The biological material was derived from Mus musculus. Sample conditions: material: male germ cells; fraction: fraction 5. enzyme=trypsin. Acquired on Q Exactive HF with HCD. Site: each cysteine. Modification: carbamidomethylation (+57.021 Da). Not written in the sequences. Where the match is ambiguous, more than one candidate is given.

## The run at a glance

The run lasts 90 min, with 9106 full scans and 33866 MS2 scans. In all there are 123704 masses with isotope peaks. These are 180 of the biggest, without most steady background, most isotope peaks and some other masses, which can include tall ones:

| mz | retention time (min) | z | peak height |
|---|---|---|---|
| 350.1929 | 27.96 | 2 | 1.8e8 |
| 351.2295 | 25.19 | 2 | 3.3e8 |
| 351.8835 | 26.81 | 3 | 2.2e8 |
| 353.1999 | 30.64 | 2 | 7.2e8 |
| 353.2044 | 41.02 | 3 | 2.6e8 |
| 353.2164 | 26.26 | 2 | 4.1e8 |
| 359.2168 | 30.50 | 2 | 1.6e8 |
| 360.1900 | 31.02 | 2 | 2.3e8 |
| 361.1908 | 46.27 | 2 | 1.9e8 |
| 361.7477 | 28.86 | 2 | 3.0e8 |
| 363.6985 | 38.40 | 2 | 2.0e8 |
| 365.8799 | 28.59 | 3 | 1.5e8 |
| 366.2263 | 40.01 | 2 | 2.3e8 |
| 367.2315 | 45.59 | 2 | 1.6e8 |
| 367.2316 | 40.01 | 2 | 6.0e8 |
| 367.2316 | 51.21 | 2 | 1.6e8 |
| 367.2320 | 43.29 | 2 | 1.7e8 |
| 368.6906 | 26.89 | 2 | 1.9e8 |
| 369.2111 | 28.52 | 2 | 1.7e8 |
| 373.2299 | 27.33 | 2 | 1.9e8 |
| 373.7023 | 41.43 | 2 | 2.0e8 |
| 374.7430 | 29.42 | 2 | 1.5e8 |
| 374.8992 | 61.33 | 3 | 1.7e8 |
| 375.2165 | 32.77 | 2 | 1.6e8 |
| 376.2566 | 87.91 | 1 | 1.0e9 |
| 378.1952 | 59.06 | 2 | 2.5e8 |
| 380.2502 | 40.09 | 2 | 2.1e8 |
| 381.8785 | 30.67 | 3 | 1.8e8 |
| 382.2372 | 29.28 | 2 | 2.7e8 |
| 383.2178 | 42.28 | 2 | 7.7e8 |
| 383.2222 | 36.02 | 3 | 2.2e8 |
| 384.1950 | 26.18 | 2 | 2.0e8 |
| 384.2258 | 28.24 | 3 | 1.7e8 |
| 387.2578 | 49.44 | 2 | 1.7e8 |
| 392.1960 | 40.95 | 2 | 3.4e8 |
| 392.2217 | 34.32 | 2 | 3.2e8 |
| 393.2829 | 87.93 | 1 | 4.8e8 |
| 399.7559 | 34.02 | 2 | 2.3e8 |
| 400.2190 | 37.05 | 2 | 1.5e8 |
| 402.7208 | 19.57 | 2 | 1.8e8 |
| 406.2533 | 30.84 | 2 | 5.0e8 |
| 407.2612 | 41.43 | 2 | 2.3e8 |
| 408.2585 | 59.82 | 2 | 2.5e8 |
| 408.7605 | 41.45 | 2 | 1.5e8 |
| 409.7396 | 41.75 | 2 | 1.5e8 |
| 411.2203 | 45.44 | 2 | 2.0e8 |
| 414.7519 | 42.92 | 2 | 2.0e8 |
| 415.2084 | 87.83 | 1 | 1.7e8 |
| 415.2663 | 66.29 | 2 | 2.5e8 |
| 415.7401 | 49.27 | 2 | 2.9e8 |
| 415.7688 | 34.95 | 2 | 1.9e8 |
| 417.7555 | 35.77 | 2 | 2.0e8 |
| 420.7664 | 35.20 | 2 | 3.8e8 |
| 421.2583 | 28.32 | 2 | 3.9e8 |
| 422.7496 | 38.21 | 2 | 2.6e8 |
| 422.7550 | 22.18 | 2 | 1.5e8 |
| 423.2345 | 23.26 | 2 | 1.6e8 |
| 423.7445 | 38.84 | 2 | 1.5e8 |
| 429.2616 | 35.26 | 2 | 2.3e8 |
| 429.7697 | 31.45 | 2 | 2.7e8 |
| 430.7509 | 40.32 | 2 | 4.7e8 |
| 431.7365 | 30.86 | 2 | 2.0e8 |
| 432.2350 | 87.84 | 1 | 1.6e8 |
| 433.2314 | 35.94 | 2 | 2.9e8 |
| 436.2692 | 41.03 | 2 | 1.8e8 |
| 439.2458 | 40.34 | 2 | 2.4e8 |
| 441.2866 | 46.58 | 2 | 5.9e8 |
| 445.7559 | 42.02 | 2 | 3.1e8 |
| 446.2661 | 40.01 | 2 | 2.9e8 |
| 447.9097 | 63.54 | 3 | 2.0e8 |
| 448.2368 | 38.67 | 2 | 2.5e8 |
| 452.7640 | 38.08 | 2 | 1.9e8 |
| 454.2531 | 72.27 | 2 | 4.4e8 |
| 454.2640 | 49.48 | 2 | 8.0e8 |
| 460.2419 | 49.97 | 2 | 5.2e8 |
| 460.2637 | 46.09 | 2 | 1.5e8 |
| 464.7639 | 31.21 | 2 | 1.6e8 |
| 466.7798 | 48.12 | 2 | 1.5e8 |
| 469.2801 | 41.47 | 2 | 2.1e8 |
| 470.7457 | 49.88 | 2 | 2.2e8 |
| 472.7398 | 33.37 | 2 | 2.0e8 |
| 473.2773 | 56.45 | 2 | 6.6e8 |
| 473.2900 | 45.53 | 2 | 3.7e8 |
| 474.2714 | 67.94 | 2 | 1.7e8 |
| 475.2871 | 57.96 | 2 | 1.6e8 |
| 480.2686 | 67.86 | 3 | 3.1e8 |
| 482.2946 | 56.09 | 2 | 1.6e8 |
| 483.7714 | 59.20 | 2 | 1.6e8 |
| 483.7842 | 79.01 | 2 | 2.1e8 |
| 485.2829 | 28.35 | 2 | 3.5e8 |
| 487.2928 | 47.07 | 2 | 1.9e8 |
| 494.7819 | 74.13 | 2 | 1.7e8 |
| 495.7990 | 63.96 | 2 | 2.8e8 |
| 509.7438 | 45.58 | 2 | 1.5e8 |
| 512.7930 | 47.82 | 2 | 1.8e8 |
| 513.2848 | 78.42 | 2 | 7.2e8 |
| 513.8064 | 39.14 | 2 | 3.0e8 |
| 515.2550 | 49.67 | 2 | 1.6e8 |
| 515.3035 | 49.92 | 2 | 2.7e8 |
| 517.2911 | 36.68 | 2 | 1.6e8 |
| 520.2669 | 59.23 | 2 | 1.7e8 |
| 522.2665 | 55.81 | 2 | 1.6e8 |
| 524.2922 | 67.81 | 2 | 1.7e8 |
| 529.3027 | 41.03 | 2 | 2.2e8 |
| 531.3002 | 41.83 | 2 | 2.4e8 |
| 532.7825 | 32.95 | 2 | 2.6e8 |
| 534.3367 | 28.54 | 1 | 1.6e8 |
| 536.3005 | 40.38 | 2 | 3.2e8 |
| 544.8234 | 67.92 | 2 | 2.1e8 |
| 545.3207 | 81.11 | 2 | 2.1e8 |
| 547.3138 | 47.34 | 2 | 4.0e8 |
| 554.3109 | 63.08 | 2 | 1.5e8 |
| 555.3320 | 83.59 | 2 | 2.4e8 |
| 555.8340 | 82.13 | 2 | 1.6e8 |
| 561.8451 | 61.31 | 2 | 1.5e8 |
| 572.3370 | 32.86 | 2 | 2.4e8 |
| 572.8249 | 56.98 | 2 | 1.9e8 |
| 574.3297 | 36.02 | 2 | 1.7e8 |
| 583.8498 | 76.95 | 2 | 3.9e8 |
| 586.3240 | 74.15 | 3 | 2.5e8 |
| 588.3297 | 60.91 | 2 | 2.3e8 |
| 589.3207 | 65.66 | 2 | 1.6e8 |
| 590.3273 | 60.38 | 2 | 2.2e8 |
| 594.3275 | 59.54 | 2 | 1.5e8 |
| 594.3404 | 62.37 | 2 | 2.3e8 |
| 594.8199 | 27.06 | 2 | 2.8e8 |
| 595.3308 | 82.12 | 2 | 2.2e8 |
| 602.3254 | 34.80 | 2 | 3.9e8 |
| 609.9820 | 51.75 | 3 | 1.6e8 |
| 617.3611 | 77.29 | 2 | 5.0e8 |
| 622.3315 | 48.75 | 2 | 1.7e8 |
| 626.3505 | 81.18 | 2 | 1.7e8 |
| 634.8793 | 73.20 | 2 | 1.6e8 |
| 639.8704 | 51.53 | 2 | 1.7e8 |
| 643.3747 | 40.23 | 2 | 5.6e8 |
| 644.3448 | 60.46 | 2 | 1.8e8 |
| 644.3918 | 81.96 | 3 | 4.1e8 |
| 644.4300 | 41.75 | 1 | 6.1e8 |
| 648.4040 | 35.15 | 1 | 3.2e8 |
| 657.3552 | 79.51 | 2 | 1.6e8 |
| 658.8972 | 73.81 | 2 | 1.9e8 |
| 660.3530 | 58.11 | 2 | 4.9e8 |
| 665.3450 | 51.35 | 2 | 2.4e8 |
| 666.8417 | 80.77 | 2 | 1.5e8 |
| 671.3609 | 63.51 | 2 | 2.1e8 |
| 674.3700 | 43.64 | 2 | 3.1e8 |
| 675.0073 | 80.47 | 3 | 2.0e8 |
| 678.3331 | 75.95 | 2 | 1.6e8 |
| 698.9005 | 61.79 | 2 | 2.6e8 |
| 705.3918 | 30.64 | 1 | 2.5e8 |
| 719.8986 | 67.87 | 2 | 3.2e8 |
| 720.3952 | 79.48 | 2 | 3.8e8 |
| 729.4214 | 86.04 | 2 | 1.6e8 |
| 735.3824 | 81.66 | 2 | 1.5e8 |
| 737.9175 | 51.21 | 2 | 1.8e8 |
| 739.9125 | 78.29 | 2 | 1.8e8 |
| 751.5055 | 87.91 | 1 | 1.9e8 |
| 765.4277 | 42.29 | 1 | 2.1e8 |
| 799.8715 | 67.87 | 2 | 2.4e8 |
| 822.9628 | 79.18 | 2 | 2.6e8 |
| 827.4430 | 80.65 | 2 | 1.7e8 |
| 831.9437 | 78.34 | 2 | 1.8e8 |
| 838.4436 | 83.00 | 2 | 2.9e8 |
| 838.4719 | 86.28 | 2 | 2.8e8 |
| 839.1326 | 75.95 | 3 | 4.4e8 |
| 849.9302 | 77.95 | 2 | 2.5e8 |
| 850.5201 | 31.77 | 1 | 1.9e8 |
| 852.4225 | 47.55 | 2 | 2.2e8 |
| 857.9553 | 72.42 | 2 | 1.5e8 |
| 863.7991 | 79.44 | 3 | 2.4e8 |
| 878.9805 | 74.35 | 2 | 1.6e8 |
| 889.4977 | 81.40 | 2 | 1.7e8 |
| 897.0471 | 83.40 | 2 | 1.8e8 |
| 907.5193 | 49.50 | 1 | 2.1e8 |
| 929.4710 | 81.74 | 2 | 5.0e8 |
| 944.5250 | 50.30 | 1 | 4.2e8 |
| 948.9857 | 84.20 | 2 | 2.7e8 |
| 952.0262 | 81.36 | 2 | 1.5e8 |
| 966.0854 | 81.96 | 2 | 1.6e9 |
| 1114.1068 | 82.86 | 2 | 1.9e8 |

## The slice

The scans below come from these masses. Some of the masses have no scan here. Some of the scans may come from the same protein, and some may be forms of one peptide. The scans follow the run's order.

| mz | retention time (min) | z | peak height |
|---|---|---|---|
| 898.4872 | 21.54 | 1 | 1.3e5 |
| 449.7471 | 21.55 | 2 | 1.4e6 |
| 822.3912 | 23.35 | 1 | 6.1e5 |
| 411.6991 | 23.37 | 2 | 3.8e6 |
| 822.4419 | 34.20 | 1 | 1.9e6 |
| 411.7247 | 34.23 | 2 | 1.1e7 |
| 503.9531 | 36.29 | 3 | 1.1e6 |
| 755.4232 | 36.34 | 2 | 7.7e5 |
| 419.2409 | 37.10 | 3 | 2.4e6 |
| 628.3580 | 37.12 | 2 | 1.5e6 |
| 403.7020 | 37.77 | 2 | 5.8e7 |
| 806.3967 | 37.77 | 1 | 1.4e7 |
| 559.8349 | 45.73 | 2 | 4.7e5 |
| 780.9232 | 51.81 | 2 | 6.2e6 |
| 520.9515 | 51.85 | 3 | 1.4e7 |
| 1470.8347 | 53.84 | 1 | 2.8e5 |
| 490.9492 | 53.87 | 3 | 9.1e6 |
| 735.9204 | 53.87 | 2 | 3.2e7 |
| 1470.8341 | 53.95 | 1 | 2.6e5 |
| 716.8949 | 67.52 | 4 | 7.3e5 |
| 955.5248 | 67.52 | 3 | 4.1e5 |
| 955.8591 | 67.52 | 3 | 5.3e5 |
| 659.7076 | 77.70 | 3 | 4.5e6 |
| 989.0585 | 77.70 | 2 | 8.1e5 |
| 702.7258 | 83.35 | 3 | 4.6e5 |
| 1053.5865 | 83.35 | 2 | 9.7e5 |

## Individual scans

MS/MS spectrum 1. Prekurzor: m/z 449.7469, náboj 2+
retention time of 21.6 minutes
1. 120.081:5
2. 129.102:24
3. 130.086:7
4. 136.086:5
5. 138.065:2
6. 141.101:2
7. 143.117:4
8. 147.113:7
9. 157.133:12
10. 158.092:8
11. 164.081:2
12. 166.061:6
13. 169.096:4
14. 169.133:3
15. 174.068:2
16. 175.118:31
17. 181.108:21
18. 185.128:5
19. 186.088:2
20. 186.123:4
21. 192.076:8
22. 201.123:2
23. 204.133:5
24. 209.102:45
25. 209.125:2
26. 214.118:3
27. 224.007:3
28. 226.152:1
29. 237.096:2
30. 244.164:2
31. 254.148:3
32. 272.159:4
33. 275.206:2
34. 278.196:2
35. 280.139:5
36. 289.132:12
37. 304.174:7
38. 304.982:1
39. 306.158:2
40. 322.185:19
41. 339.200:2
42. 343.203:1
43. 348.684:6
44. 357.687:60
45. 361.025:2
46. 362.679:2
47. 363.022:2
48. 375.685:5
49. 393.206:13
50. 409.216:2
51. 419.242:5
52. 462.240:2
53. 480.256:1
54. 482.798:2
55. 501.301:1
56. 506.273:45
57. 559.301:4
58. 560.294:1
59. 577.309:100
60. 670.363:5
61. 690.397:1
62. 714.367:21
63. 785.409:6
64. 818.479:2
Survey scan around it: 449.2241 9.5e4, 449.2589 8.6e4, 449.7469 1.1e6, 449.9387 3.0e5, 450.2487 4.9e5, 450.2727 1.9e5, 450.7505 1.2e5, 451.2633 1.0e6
Assignments: a2 = 157.133, y1-NH3 = 158.092, y1 = 175.118, int(AH-CO) = 181.108, b2 = 185.128, int(SI) = 201.123, int(AH) = 209.102, int(ASI-H2O) = 254.148, int(ASI) = 272.159, int(AHA) = 280.139, y2-NH3 = 289.132, b3-H2O = 304.174, y2 = 306.158, b3 = 322.185, y6-H2O++ = 348.684, y6++ = 357.687, y7++ = 393.206, int(HASI) = 409.216, y3 = 419.242, b5-H2O = 462.240, b5 = 480.256, y4 = 506.273, y5-H2O = 559.301, y5 = 577.309, y6 = 714.367, y7 = 785.409
Potential peptides:
- LAHASIMR (99%)

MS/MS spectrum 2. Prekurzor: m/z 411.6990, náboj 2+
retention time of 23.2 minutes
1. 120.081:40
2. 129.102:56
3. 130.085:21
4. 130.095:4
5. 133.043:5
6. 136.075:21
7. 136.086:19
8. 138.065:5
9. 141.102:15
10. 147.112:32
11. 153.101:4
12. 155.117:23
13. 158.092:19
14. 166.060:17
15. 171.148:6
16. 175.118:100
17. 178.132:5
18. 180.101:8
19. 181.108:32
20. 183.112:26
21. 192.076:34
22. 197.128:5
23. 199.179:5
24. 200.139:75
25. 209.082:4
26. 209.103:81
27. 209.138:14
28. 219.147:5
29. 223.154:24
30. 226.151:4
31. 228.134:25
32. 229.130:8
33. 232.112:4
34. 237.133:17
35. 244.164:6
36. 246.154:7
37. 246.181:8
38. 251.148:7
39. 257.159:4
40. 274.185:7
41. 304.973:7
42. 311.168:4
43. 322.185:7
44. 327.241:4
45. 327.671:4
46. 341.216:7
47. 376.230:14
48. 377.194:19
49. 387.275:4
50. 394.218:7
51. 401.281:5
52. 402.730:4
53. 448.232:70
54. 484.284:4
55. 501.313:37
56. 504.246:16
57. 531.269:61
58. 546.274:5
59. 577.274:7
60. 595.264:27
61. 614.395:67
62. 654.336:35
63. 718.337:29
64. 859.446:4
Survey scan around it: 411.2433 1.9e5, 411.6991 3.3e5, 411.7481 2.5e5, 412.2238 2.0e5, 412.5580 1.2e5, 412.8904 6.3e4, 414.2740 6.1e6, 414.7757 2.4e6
Assignments: y1-NH3 = 158.092, y1 = 175.118, a2 = 200.139, b2 = 228.134, y2-NH3 = 229.130, y2 = 246.154, b3-CH4SO = 311.168, y3 = 377.194, y4 = 448.232, y5-CH4SO = 531.269, y5 = 595.264
Potential peptides:
- NLM[+15.9949]AMAR (99%)

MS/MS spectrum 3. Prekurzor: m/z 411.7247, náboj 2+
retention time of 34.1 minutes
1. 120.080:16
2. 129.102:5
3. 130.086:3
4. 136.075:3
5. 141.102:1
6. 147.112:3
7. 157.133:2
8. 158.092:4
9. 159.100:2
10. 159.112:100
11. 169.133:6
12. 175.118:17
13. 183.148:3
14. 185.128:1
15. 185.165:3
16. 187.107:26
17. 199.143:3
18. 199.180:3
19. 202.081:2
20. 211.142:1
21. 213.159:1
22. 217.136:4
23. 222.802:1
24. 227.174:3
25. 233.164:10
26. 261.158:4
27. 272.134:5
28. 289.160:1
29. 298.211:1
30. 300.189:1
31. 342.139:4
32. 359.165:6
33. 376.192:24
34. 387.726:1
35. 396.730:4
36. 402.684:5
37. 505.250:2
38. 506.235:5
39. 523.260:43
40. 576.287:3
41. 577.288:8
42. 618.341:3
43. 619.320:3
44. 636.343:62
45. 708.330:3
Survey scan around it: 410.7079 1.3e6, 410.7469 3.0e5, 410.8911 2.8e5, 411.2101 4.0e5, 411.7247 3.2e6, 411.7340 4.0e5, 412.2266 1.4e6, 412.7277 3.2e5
Assignments: Imm-F = 120.080, y1-NH3 = 158.092, a2 = 159.112, y1 = 175.118, int(VL-CO) = 185.165, b2 = 187.107, int(SN) = 202.081, int(VL) = 213.159, int(LF-CO) = 233.164, int(LF) = 261.158, y2-NH3 = 272.134, y2 = 289.160, b3 = 300.189, y3-NH3 = 359.165, y3 = 376.192, y4-H2O = 505.250, y4-NH3 = 506.235, y4 = 523.260, y5-NH3 = 619.320, y5 = 636.343
Potential peptides:
- SVLFSNR (99%)

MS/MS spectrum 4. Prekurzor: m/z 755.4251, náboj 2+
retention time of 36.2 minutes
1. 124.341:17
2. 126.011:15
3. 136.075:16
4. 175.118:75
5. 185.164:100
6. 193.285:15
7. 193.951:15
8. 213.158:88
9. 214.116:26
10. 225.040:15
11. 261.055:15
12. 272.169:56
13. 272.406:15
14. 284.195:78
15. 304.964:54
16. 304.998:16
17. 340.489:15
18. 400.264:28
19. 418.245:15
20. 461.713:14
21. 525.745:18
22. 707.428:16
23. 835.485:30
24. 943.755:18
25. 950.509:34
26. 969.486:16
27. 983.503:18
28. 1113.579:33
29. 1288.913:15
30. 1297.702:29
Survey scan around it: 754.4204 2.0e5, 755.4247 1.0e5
Assignments: Imm-Y = 136.075, y1 = 175.118, a2 = 185.164, b2 = 213.158, y2 = 272.169, b3 = 284.195, y3 = 400.264, y7++ = 418.245, y6 = 707.428, y7 = 835.485, y8 = 950.509, y9 = 1113.579, y11 = 1297.702
Potential peptides:
- LVALYN[+0.9840]QGHIKPR (99%)

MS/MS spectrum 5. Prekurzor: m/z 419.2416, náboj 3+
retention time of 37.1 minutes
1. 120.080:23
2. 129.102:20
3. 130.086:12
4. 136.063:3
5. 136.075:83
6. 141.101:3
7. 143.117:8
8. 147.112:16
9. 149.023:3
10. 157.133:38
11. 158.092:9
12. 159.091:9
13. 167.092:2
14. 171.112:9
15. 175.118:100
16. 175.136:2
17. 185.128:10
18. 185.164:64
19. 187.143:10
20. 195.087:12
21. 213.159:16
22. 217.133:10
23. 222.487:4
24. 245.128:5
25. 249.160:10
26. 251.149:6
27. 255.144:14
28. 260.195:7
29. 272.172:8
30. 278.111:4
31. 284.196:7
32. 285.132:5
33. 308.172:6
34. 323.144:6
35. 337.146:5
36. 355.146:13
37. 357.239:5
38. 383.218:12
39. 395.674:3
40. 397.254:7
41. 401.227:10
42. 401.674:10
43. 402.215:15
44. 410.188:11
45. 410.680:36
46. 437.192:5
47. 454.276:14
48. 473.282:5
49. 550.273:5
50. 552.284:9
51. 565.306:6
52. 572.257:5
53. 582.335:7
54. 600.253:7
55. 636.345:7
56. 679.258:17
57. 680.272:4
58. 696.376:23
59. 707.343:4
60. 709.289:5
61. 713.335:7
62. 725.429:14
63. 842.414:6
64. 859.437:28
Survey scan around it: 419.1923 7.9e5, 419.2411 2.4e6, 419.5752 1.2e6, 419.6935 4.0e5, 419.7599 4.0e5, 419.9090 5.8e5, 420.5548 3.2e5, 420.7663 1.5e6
Compared with scan 4, the neutral mass is about 254.13 Da lighter. Shared peaks include that scan's b2 and b3. Moved by the same mass: scan 4's y8 to 696.376 (y6 here), y9 to 859.437 (y7 here).
Assignments: y1-H2O = 129.102, y1-NH3 = 130.086, Imm-Y = 136.075, y1 = 147.112, a2 = 185.164, b2 = 213.159, y2 = 260.195, b3 = 284.196, int(GHI) = 308.172, int(QGH) = 323.144, y3 = 397.254, y4 = 454.276, y5-NH3 = 565.306, y5 = 582.335, y6 = 696.376, y7-NH3 = 842.414, y7 = 859.437
Potential peptides:
- LVALYNQGHIK (99%)

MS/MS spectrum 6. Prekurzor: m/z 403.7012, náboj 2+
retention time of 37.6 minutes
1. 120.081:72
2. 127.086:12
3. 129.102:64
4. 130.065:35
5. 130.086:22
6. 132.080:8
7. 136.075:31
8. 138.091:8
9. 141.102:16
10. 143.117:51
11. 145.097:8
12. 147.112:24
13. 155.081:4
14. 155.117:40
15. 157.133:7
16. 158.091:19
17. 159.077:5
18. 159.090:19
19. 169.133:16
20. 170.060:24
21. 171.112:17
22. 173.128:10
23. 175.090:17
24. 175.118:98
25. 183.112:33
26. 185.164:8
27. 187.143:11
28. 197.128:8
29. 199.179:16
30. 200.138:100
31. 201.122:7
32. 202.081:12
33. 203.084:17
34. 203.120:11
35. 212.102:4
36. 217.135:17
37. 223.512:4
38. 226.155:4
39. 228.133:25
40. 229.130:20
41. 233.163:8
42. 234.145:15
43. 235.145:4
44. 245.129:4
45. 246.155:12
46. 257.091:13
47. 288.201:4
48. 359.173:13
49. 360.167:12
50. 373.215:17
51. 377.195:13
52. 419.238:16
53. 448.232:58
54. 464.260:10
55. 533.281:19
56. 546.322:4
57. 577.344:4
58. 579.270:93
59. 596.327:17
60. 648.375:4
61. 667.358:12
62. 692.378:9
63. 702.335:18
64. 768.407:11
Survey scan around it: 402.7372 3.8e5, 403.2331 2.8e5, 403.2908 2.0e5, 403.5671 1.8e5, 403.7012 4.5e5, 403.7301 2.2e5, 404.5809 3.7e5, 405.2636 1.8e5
Against scan 2, the neutral mass is about 16.00 Da lighter. Recurring here: scan 2's b2, y1, y2, y3 and y4. Moved by the same mass: scan 2's y5 to 579.270.
Assignments: y1-NH3 = 158.091, y1 = 175.118, a2 = 200.138, b2 = 228.133, y2-NH3 = 229.130, y2 = 246.155, b3 = 359.173, y3-NH3 = 360.167, y3 = 377.195, y4 = 448.232, y5 = 579.270
Potential peptides:
- NLMAMAR (98%)

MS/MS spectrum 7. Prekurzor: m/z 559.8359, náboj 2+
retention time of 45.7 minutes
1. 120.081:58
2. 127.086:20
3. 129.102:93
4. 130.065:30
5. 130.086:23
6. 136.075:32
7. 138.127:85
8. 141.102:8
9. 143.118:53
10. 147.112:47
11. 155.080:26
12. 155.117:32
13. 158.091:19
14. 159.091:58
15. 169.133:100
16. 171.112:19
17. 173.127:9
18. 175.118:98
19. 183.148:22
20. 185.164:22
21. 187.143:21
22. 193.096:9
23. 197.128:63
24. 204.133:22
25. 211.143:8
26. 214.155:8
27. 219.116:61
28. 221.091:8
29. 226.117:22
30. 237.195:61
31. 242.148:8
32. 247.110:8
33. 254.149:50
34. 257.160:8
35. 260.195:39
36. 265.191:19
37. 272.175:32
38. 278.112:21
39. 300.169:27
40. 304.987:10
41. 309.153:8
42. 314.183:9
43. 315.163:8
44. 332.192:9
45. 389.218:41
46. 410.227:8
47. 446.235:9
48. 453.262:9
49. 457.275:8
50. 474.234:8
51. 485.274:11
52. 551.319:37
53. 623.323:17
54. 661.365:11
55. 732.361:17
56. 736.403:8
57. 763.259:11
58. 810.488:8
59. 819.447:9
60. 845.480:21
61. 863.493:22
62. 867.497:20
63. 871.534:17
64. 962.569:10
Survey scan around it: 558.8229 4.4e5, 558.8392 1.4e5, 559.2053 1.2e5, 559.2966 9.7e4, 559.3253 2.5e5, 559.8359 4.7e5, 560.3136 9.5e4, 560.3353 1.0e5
Assignments: Imm-Y = 136.075, y1-NH3 = 158.091, y1 = 175.118, y2-NH3 = 257.160, precursor-NH3++ = 551.319, b5 = 661.365, b7 = 845.480, y7 = 863.493, y8 = 962.569
Potential peptides:
- RVLEYLAVR (98%)

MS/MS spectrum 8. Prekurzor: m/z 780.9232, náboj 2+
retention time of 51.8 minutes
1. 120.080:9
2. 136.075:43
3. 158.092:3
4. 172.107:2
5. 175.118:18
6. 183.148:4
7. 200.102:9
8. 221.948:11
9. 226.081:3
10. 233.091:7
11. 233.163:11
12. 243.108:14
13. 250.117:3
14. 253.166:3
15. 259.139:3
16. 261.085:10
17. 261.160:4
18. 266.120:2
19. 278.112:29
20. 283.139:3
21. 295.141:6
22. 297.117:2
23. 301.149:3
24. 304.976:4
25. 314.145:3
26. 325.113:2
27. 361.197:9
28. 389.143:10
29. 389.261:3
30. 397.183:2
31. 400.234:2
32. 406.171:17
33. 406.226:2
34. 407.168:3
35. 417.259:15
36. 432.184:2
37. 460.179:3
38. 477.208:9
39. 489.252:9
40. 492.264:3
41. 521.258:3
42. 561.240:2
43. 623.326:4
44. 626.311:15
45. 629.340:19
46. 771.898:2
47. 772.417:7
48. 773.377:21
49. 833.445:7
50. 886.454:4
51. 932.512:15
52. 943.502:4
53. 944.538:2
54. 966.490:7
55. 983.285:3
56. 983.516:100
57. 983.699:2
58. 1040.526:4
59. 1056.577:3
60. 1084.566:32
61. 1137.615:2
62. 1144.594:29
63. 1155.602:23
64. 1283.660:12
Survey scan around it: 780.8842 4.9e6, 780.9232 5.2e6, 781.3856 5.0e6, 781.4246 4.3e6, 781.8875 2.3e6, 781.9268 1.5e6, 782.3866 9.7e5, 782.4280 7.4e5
Assignments: Imm-F = 120.080, y1-NH3 = 158.092, y1 = 175.118, a2 = 233.163, y2-NH3 = 259.139, b2 = 261.160, a3 = 389.261, b3-NH3 = 400.234, b3 = 417.259, b5 = 629.340, precursor-NH3++ = 772.417, y7 = 833.445, y8 = 932.512, b8 = 943.502, b9 = 1056.577, y10 = 1144.594, y11-NH3 = 1283.660
Potential peptides:
- FLRPDVSQLTQTR (99%)

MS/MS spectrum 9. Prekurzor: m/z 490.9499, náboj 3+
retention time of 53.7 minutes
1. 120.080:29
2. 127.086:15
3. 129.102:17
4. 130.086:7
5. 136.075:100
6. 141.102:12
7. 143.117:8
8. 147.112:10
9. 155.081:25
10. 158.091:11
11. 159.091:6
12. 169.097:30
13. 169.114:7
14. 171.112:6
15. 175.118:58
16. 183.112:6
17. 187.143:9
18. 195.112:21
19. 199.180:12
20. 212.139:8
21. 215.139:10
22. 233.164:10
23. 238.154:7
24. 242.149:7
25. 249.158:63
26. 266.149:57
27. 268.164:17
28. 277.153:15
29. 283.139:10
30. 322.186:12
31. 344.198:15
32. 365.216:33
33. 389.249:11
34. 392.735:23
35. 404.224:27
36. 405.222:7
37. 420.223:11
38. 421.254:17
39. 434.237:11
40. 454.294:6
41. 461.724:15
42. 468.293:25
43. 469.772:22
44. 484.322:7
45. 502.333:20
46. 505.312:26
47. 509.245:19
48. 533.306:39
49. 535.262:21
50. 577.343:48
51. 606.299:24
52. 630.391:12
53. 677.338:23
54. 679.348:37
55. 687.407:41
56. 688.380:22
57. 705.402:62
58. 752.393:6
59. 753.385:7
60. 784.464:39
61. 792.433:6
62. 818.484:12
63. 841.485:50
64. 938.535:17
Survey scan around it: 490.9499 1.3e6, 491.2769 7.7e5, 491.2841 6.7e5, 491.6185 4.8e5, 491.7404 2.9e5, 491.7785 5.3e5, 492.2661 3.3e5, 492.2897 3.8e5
Assignments: a2 = 141.102, y1-NH3 = 158.091, b2 = 169.097, y1 = 175.118, int(PPA) = 266.149, b3 = 268.164, int(PGQ) = 283.139, b4 = 365.216, y3 = 389.249, y7++ = 392.735, int(PPAPG) = 420.223, y9++ = 469.772, y4-H2O = 484.322, y4 = 502.333, a6 = 505.312, b6 = 533.306, y5 = 630.391, y6 = 687.407, y7 = 784.464, y8 = 841.485, y9 = 938.535
Potential peptides:
- PAVPPAPGPGQLTLR (99%)

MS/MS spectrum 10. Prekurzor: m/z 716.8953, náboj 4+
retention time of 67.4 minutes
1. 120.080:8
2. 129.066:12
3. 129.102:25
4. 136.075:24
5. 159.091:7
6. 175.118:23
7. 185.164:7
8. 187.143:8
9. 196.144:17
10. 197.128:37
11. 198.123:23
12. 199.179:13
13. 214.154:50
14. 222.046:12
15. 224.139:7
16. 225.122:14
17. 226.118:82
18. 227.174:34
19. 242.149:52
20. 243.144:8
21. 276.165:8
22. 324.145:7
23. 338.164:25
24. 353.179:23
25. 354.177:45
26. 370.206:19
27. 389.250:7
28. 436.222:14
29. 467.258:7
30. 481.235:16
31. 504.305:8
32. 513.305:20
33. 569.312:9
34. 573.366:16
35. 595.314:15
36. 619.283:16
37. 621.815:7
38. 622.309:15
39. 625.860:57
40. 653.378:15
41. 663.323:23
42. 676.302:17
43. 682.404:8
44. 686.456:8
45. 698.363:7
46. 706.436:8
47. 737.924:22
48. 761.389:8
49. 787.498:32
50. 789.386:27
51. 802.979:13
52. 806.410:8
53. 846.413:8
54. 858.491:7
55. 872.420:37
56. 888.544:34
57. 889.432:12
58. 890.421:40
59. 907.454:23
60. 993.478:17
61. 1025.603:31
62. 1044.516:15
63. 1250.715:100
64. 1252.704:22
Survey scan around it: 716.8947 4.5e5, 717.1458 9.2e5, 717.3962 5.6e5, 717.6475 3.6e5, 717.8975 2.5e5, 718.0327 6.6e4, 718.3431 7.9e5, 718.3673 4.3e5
Assignments: y1 = 175.118, int(PQ-CO) = 198.123, int(II-CO) = 199.179, a2 = 214.154, b2-H2O = 224.139, b2-NH3 = 225.122, int(PQ) = 226.118, int(II) = 227.174, b2 = 242.149, y2 = 276.165, b6-H2O++ = 338.164, b3-H2O = 353.179, int(PQQ) = 354.177, int(QQI) = 370.206, y3 = 389.250, int(PQQI) = 467.258, b4-H2O = 481.235, y9-H2O++ = 504.305, y9++ = 513.305, y5 = 573.366, int(PQQIQ) = 595.314, b5-NH3 = 619.283, b11-H2O++ = 621.815, b11-NH3++ = 622.309, y11++ = 625.860, y17+++ = 653.378, b6-NH3 = 676.302, y12++ = 682.404, y6 = 686.456, y13-NH3++ = 737.924, y7 = 787.498, b7-NH3 = 789.386, y14++ = 802.979, b7 = 806.410, y15-NH3++ = 858.491, y8 = 888.544, b8-NH3 = 890.421, b8 = 907.454, y9 = 1025.603, y11 = 1250.715
Potential peptides:
- QLEQHGLTPQQIQIPQHTTLAIITR (99%)

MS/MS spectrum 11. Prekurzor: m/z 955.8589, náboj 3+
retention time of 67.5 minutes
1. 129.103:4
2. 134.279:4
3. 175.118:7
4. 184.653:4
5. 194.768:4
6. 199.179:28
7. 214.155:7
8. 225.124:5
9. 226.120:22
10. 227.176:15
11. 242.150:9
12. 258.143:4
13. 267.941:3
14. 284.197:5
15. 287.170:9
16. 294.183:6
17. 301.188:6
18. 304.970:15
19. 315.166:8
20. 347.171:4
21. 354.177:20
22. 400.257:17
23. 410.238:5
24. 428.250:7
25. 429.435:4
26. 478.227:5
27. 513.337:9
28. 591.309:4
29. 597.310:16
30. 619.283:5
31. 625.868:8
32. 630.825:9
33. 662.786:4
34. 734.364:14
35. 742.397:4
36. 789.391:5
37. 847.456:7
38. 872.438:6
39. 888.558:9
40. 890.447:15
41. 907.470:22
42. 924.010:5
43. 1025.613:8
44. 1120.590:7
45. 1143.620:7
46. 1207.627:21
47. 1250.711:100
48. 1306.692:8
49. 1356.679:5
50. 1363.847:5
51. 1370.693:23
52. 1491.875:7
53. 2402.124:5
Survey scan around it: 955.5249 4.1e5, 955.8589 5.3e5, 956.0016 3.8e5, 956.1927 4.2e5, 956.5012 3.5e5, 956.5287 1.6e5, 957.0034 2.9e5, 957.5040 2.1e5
Assignments: y1 = 175.118, int(II-CO) = 199.179, a2 = 214.155, b2-NH3 = 225.124, int(PQ) = 226.120, int(II) = 227.176, b2 = 242.150, b6++ = 347.171, int(PQQ) = 354.177, b5-NH3 = 619.283, y11++ = 625.868, b11++ = 630.825, b13-H2O++ = 742.397, b7-NH3 = 789.391, b15-H2O++ = 847.456, y8 = 888.558, b8-NH3 = 890.447, b8 = 907.470, y9 = 1025.613, y11 = 1250.711, b12-NH3 = 1356.679, y13 = 1491.875
Potential peptides:
- QLEQHGLTPQQIQIPQHTTLAIITR as its M+1 isotope (90%)

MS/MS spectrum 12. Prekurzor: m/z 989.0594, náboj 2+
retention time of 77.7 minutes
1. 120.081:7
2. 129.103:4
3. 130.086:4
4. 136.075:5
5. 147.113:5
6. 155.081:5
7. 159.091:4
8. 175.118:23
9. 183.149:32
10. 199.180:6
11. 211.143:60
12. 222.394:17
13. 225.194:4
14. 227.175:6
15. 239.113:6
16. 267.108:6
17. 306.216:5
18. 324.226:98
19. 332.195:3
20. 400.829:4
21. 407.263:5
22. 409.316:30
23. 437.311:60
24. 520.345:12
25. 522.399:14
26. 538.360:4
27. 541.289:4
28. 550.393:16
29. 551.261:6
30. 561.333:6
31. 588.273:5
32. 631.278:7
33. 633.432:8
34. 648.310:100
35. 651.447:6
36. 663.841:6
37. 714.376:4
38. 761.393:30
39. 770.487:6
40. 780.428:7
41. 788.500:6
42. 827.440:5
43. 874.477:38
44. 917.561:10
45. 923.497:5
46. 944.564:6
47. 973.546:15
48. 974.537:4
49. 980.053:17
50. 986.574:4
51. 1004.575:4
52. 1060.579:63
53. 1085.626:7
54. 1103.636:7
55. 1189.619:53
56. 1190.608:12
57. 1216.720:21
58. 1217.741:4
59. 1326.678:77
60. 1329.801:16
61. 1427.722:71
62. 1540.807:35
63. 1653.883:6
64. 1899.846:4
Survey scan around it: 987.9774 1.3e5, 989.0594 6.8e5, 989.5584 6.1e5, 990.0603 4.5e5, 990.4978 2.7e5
Assignments: int(PG) = 155.081, y1 = 175.118, a2 = 183.149, int(LL-CO) = 199.180, b2 = 211.143, int(LL) = 227.175, int(TH) = 239.113, int(HE) = 267.108, b3-H2O = 306.216, b3 = 324.226, a4 = 409.316, b4 = 437.311, a5 = 522.399, int(PLLLT) = 538.360, b5 = 550.393, y5 = 551.261, y6-NH3 = 631.278, b6-H2O = 633.432, y6 = 648.310, b6 = 651.447, y12++ = 663.841, y7 = 761.393, b7-H2O = 770.487, b7 = 788.500, y8 = 874.477, y9 = 973.546, precursor-H2O++ = 980.053, b9 = 1004.575, y10 = 1060.579, b10-H2O = 1085.626, b10 = 1103.636, y11 = 1189.619, b11 = 1216.720, y12 = 1326.678, b12 = 1329.801, y13 = 1427.722, y14 = 1540.807, y15 = 1653.883
Potential peptides:
- LPLLLTHESVLLPGSTMR (99%)

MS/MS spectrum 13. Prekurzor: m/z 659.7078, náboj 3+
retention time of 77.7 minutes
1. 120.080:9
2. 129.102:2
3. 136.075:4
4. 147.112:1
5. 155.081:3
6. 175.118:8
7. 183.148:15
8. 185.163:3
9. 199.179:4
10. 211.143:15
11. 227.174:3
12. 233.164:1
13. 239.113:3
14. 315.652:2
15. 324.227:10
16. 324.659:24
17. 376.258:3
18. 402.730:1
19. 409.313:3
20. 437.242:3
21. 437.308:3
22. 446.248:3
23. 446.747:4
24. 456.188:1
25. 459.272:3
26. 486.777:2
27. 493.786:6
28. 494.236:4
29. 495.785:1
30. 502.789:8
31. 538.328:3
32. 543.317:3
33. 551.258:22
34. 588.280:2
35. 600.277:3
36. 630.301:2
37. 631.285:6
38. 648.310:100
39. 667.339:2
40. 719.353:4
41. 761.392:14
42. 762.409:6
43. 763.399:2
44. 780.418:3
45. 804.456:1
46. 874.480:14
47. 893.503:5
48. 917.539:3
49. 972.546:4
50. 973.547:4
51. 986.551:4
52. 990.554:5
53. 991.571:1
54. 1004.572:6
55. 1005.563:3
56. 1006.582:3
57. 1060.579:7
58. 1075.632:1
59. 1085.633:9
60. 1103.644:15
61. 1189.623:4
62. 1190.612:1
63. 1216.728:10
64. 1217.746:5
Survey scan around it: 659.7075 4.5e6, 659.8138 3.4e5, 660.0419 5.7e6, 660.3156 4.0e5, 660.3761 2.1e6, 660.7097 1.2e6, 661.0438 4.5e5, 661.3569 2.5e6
The same neutral mass as scan 12, in a different charge state and at about the same time. The peaks in common include scan 12's y1, y5, y6, y7, y8, y9, y10 and y11.
Assignments: int(PG) = 155.081, y1 = 175.118, a2 = 183.148, int(LL-CO) = 199.179, b2 = 211.143, int(LL) = 227.174, y4-NH3++ = 239.113, y6-H2O++ = 315.652, b3 = 324.227, y6++ = 324.659, a4 = 409.313, b4 = 437.308, b8++ = 459.272, b9-H2O++ = 493.786, y4 = 494.236, b9++ = 502.789, b10-H2O++ = 543.317, y5 = 551.258, y6-H2O = 630.301, y6-NH3 = 631.285, y6 = 648.310, y7 = 761.392, y8 = 874.480, b8 = 917.539, y9 = 973.547, b9-H2O = 986.551, b9 = 1004.572, y10 = 1060.579, b10-H2O = 1085.633, b10 = 1103.644, y11 = 1189.623, b11 = 1216.728
Potential peptides:
- LPLLLTHESVLLPGSTMR (99%)

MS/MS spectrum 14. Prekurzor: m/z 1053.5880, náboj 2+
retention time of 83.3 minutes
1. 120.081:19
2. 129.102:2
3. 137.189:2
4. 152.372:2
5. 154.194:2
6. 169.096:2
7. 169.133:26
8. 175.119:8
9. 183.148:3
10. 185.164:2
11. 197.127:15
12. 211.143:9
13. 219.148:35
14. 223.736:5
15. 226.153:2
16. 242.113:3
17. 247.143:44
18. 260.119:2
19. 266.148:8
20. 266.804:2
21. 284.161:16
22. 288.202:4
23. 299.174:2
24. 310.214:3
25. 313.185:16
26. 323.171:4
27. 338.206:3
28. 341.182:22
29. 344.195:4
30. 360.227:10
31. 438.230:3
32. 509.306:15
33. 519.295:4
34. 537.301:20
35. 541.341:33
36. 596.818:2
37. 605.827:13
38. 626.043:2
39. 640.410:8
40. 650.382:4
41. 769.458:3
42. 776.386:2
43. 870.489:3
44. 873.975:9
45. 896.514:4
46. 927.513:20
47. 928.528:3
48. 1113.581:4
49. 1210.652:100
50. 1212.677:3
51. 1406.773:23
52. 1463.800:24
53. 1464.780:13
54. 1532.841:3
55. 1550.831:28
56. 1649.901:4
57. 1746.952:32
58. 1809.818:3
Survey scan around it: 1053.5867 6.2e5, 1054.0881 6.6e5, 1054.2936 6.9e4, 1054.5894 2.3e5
Assignments: Imm-F = 120.081, int(PV-CO) = 169.133, y1 = 175.119, int(LP-CO) = 183.148, int(PV) = 197.127, int(LP) = 211.143, a2 = 219.148, int(SGP) = 242.113, b2 = 247.143, int(PVS-H2O) = 266.148, int(PVS) = 284.161, y2 = 288.202, int(VLP) = 310.214, int(PVSG) = 341.182, b3 = 360.227, int(PVSGP) = 438.230, int(PVSGPV) = 537.301, y5 = 541.341, y11-H2O++ = 596.818, y11++ = 605.827, y6 = 640.410, y7 = 769.458, y8 = 870.489, y17++ = 873.975, b9 = 896.514, y9 = 927.513, y11 = 1210.652, y13 = 1406.773, y14 = 1463.800, y15-H2O = 1532.841, y15 = 1550.831, y16 = 1649.901, y17 = 1746.952
Potential peptides:
- FVLPVSGPVPWGTEVPGVIR (99%)

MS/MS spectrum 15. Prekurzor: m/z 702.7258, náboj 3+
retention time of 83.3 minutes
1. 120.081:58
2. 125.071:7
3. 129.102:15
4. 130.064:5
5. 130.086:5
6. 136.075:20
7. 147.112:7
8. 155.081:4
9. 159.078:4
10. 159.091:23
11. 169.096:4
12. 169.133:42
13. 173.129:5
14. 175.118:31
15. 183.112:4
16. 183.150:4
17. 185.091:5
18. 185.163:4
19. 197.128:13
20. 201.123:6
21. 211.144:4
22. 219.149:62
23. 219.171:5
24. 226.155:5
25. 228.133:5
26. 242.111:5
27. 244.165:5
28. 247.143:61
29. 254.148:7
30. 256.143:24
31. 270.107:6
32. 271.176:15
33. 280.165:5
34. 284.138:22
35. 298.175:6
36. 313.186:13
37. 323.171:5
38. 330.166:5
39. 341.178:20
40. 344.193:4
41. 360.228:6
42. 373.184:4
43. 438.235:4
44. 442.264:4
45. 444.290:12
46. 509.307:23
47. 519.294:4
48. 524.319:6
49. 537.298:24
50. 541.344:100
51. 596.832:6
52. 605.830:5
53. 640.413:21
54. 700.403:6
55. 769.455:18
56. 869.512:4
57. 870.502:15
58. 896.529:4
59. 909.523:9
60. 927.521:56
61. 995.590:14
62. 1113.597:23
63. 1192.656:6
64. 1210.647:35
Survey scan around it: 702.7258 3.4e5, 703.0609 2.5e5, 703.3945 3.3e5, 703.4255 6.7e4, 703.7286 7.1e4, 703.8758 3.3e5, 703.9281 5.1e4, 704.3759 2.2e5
The same neutral mass as scan 14, in a different charge state and at about the same time. Shared peaks include scan 14's y1, y5, y6, y7, y8, y9, y11 and y11++.
Assignments: Imm-F = 120.081, int(GP) = 155.081, int(GT) = 159.078, Imm-W = 159.091, int(PV-CO) = 169.133, y1 = 175.118, int(LP-CO) = 183.150, int(PV) = 197.128, int(LP) = 211.144, a2 = 219.149, int(SGP) = 242.111, b2 = 247.143, int(GPV) = 254.148, int(PW-CO) = 256.143, y5++ = 271.176, int(PW) = 284.138, int(TEV) = 330.166, int(PVSG) = 341.178, b3 = 360.228, int(PVSGP) = 438.235, y4 = 444.290, y5-NH3 = 524.319, int(PVSGPV) = 537.298, y5 = 541.344, y11-H2O++ = 596.832, y11++ = 605.830, y6 = 640.413, b7 = 700.403, y7 = 769.455, y8 = 870.502, b9 = 896.529, y9 = 927.521, y10 = 1113.597, y11-H2O = 1192.656, y11 = 1210.647
Potential peptides:
- FVLPVSGPVPWGTEVPGVIR (99%)

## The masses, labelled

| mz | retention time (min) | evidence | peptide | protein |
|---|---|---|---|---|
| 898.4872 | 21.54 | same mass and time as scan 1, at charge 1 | LAHASIMR | Oscp1 |
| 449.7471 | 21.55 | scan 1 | LAHASIMR | Oscp1 |
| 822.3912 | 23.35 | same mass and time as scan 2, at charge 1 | NLM[+15.9949]AMAR | Vat1 |
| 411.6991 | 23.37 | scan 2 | NLM[+15.9949]AMAR | Vat1 |
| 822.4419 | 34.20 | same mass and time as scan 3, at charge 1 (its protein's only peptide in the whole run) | SVLFSNR | Ttc1 (rests on one peptide) |
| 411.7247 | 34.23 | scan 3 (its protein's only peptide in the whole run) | SVLFSNR | Ttc1 (rests on one peptide) |
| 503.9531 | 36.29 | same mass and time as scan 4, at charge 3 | LVALYN[+0.9840]QGHIKPR | Vat1 |
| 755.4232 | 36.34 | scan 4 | LVALYN[+0.9840]QGHIKPR | Vat1 |
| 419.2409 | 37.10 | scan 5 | LVALYNQGHIK | Vat1 |
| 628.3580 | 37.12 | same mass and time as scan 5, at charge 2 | LVALYNQGHIK | Vat1 |
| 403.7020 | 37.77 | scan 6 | NLMAMAR | Vat1 |
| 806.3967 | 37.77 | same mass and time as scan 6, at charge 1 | NLMAMAR | Vat1 |
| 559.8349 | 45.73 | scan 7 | RVLEYLAVR | Lonp2 |
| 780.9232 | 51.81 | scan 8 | FLRPDVSQLTQTR | Dnd1 |
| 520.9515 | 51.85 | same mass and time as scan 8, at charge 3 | FLRPDVSQLTQTR | Dnd1 |
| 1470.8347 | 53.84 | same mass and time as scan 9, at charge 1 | PAVPPAPGPGQLTLR | Vat1 |
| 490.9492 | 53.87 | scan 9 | PAVPPAPGPGQLTLR | Vat1 |
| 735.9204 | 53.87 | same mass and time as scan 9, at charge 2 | PAVPPAPGPGQLTLR | Vat1 |
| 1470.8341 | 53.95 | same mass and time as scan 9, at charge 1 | PAVPPAPGPGQLTLR | Vat1 |
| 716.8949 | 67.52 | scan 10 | QLEQHGLTPQQIQIPQHTTLAIITR | Lonp2 |
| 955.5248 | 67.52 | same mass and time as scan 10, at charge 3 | QLEQHGLTPQQIQIPQHTTLAIITR | Lonp2 |
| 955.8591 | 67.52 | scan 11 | QLEQHGLTPQQIQIPQHTTLAIITR as its M+1 isotope | Lonp2 |
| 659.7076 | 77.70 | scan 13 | LPLLLTHESVLLPGSTMR | Lonp2 |
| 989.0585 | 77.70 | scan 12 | LPLLLTHESVLLPGSTMR | Lonp2 |
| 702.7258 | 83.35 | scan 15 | FVLPVSGPVPWGTEVPGVIR | Oscp1 |
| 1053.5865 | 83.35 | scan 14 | FVLPVSGPVPWGTEVPGVIR | Oscp1 |

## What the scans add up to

- Scans 1, 14 and 15: 2 peptides of Protein OSCP1 (Oscp1, Q8BHW2). These scans cover residues 74-81 and 188-207 of its 379 residues.
- Scans 2, 4, 5, 6 and 9: 4 peptides of Synaptic vesicle membrane protein VAT-1 homolog (Vat1, Q62465). These scans cover residues 81-95, 310-316 and 358-370 of its 406 residues.
- Scans 7, 10, 11, 12 and 13: 3 peptides of Lon protease homolog 2, peroxisomal (Lonp2, Q9DBN5). These scans cover residues 13-30, 352-360 and 530-554 of its 852 residues.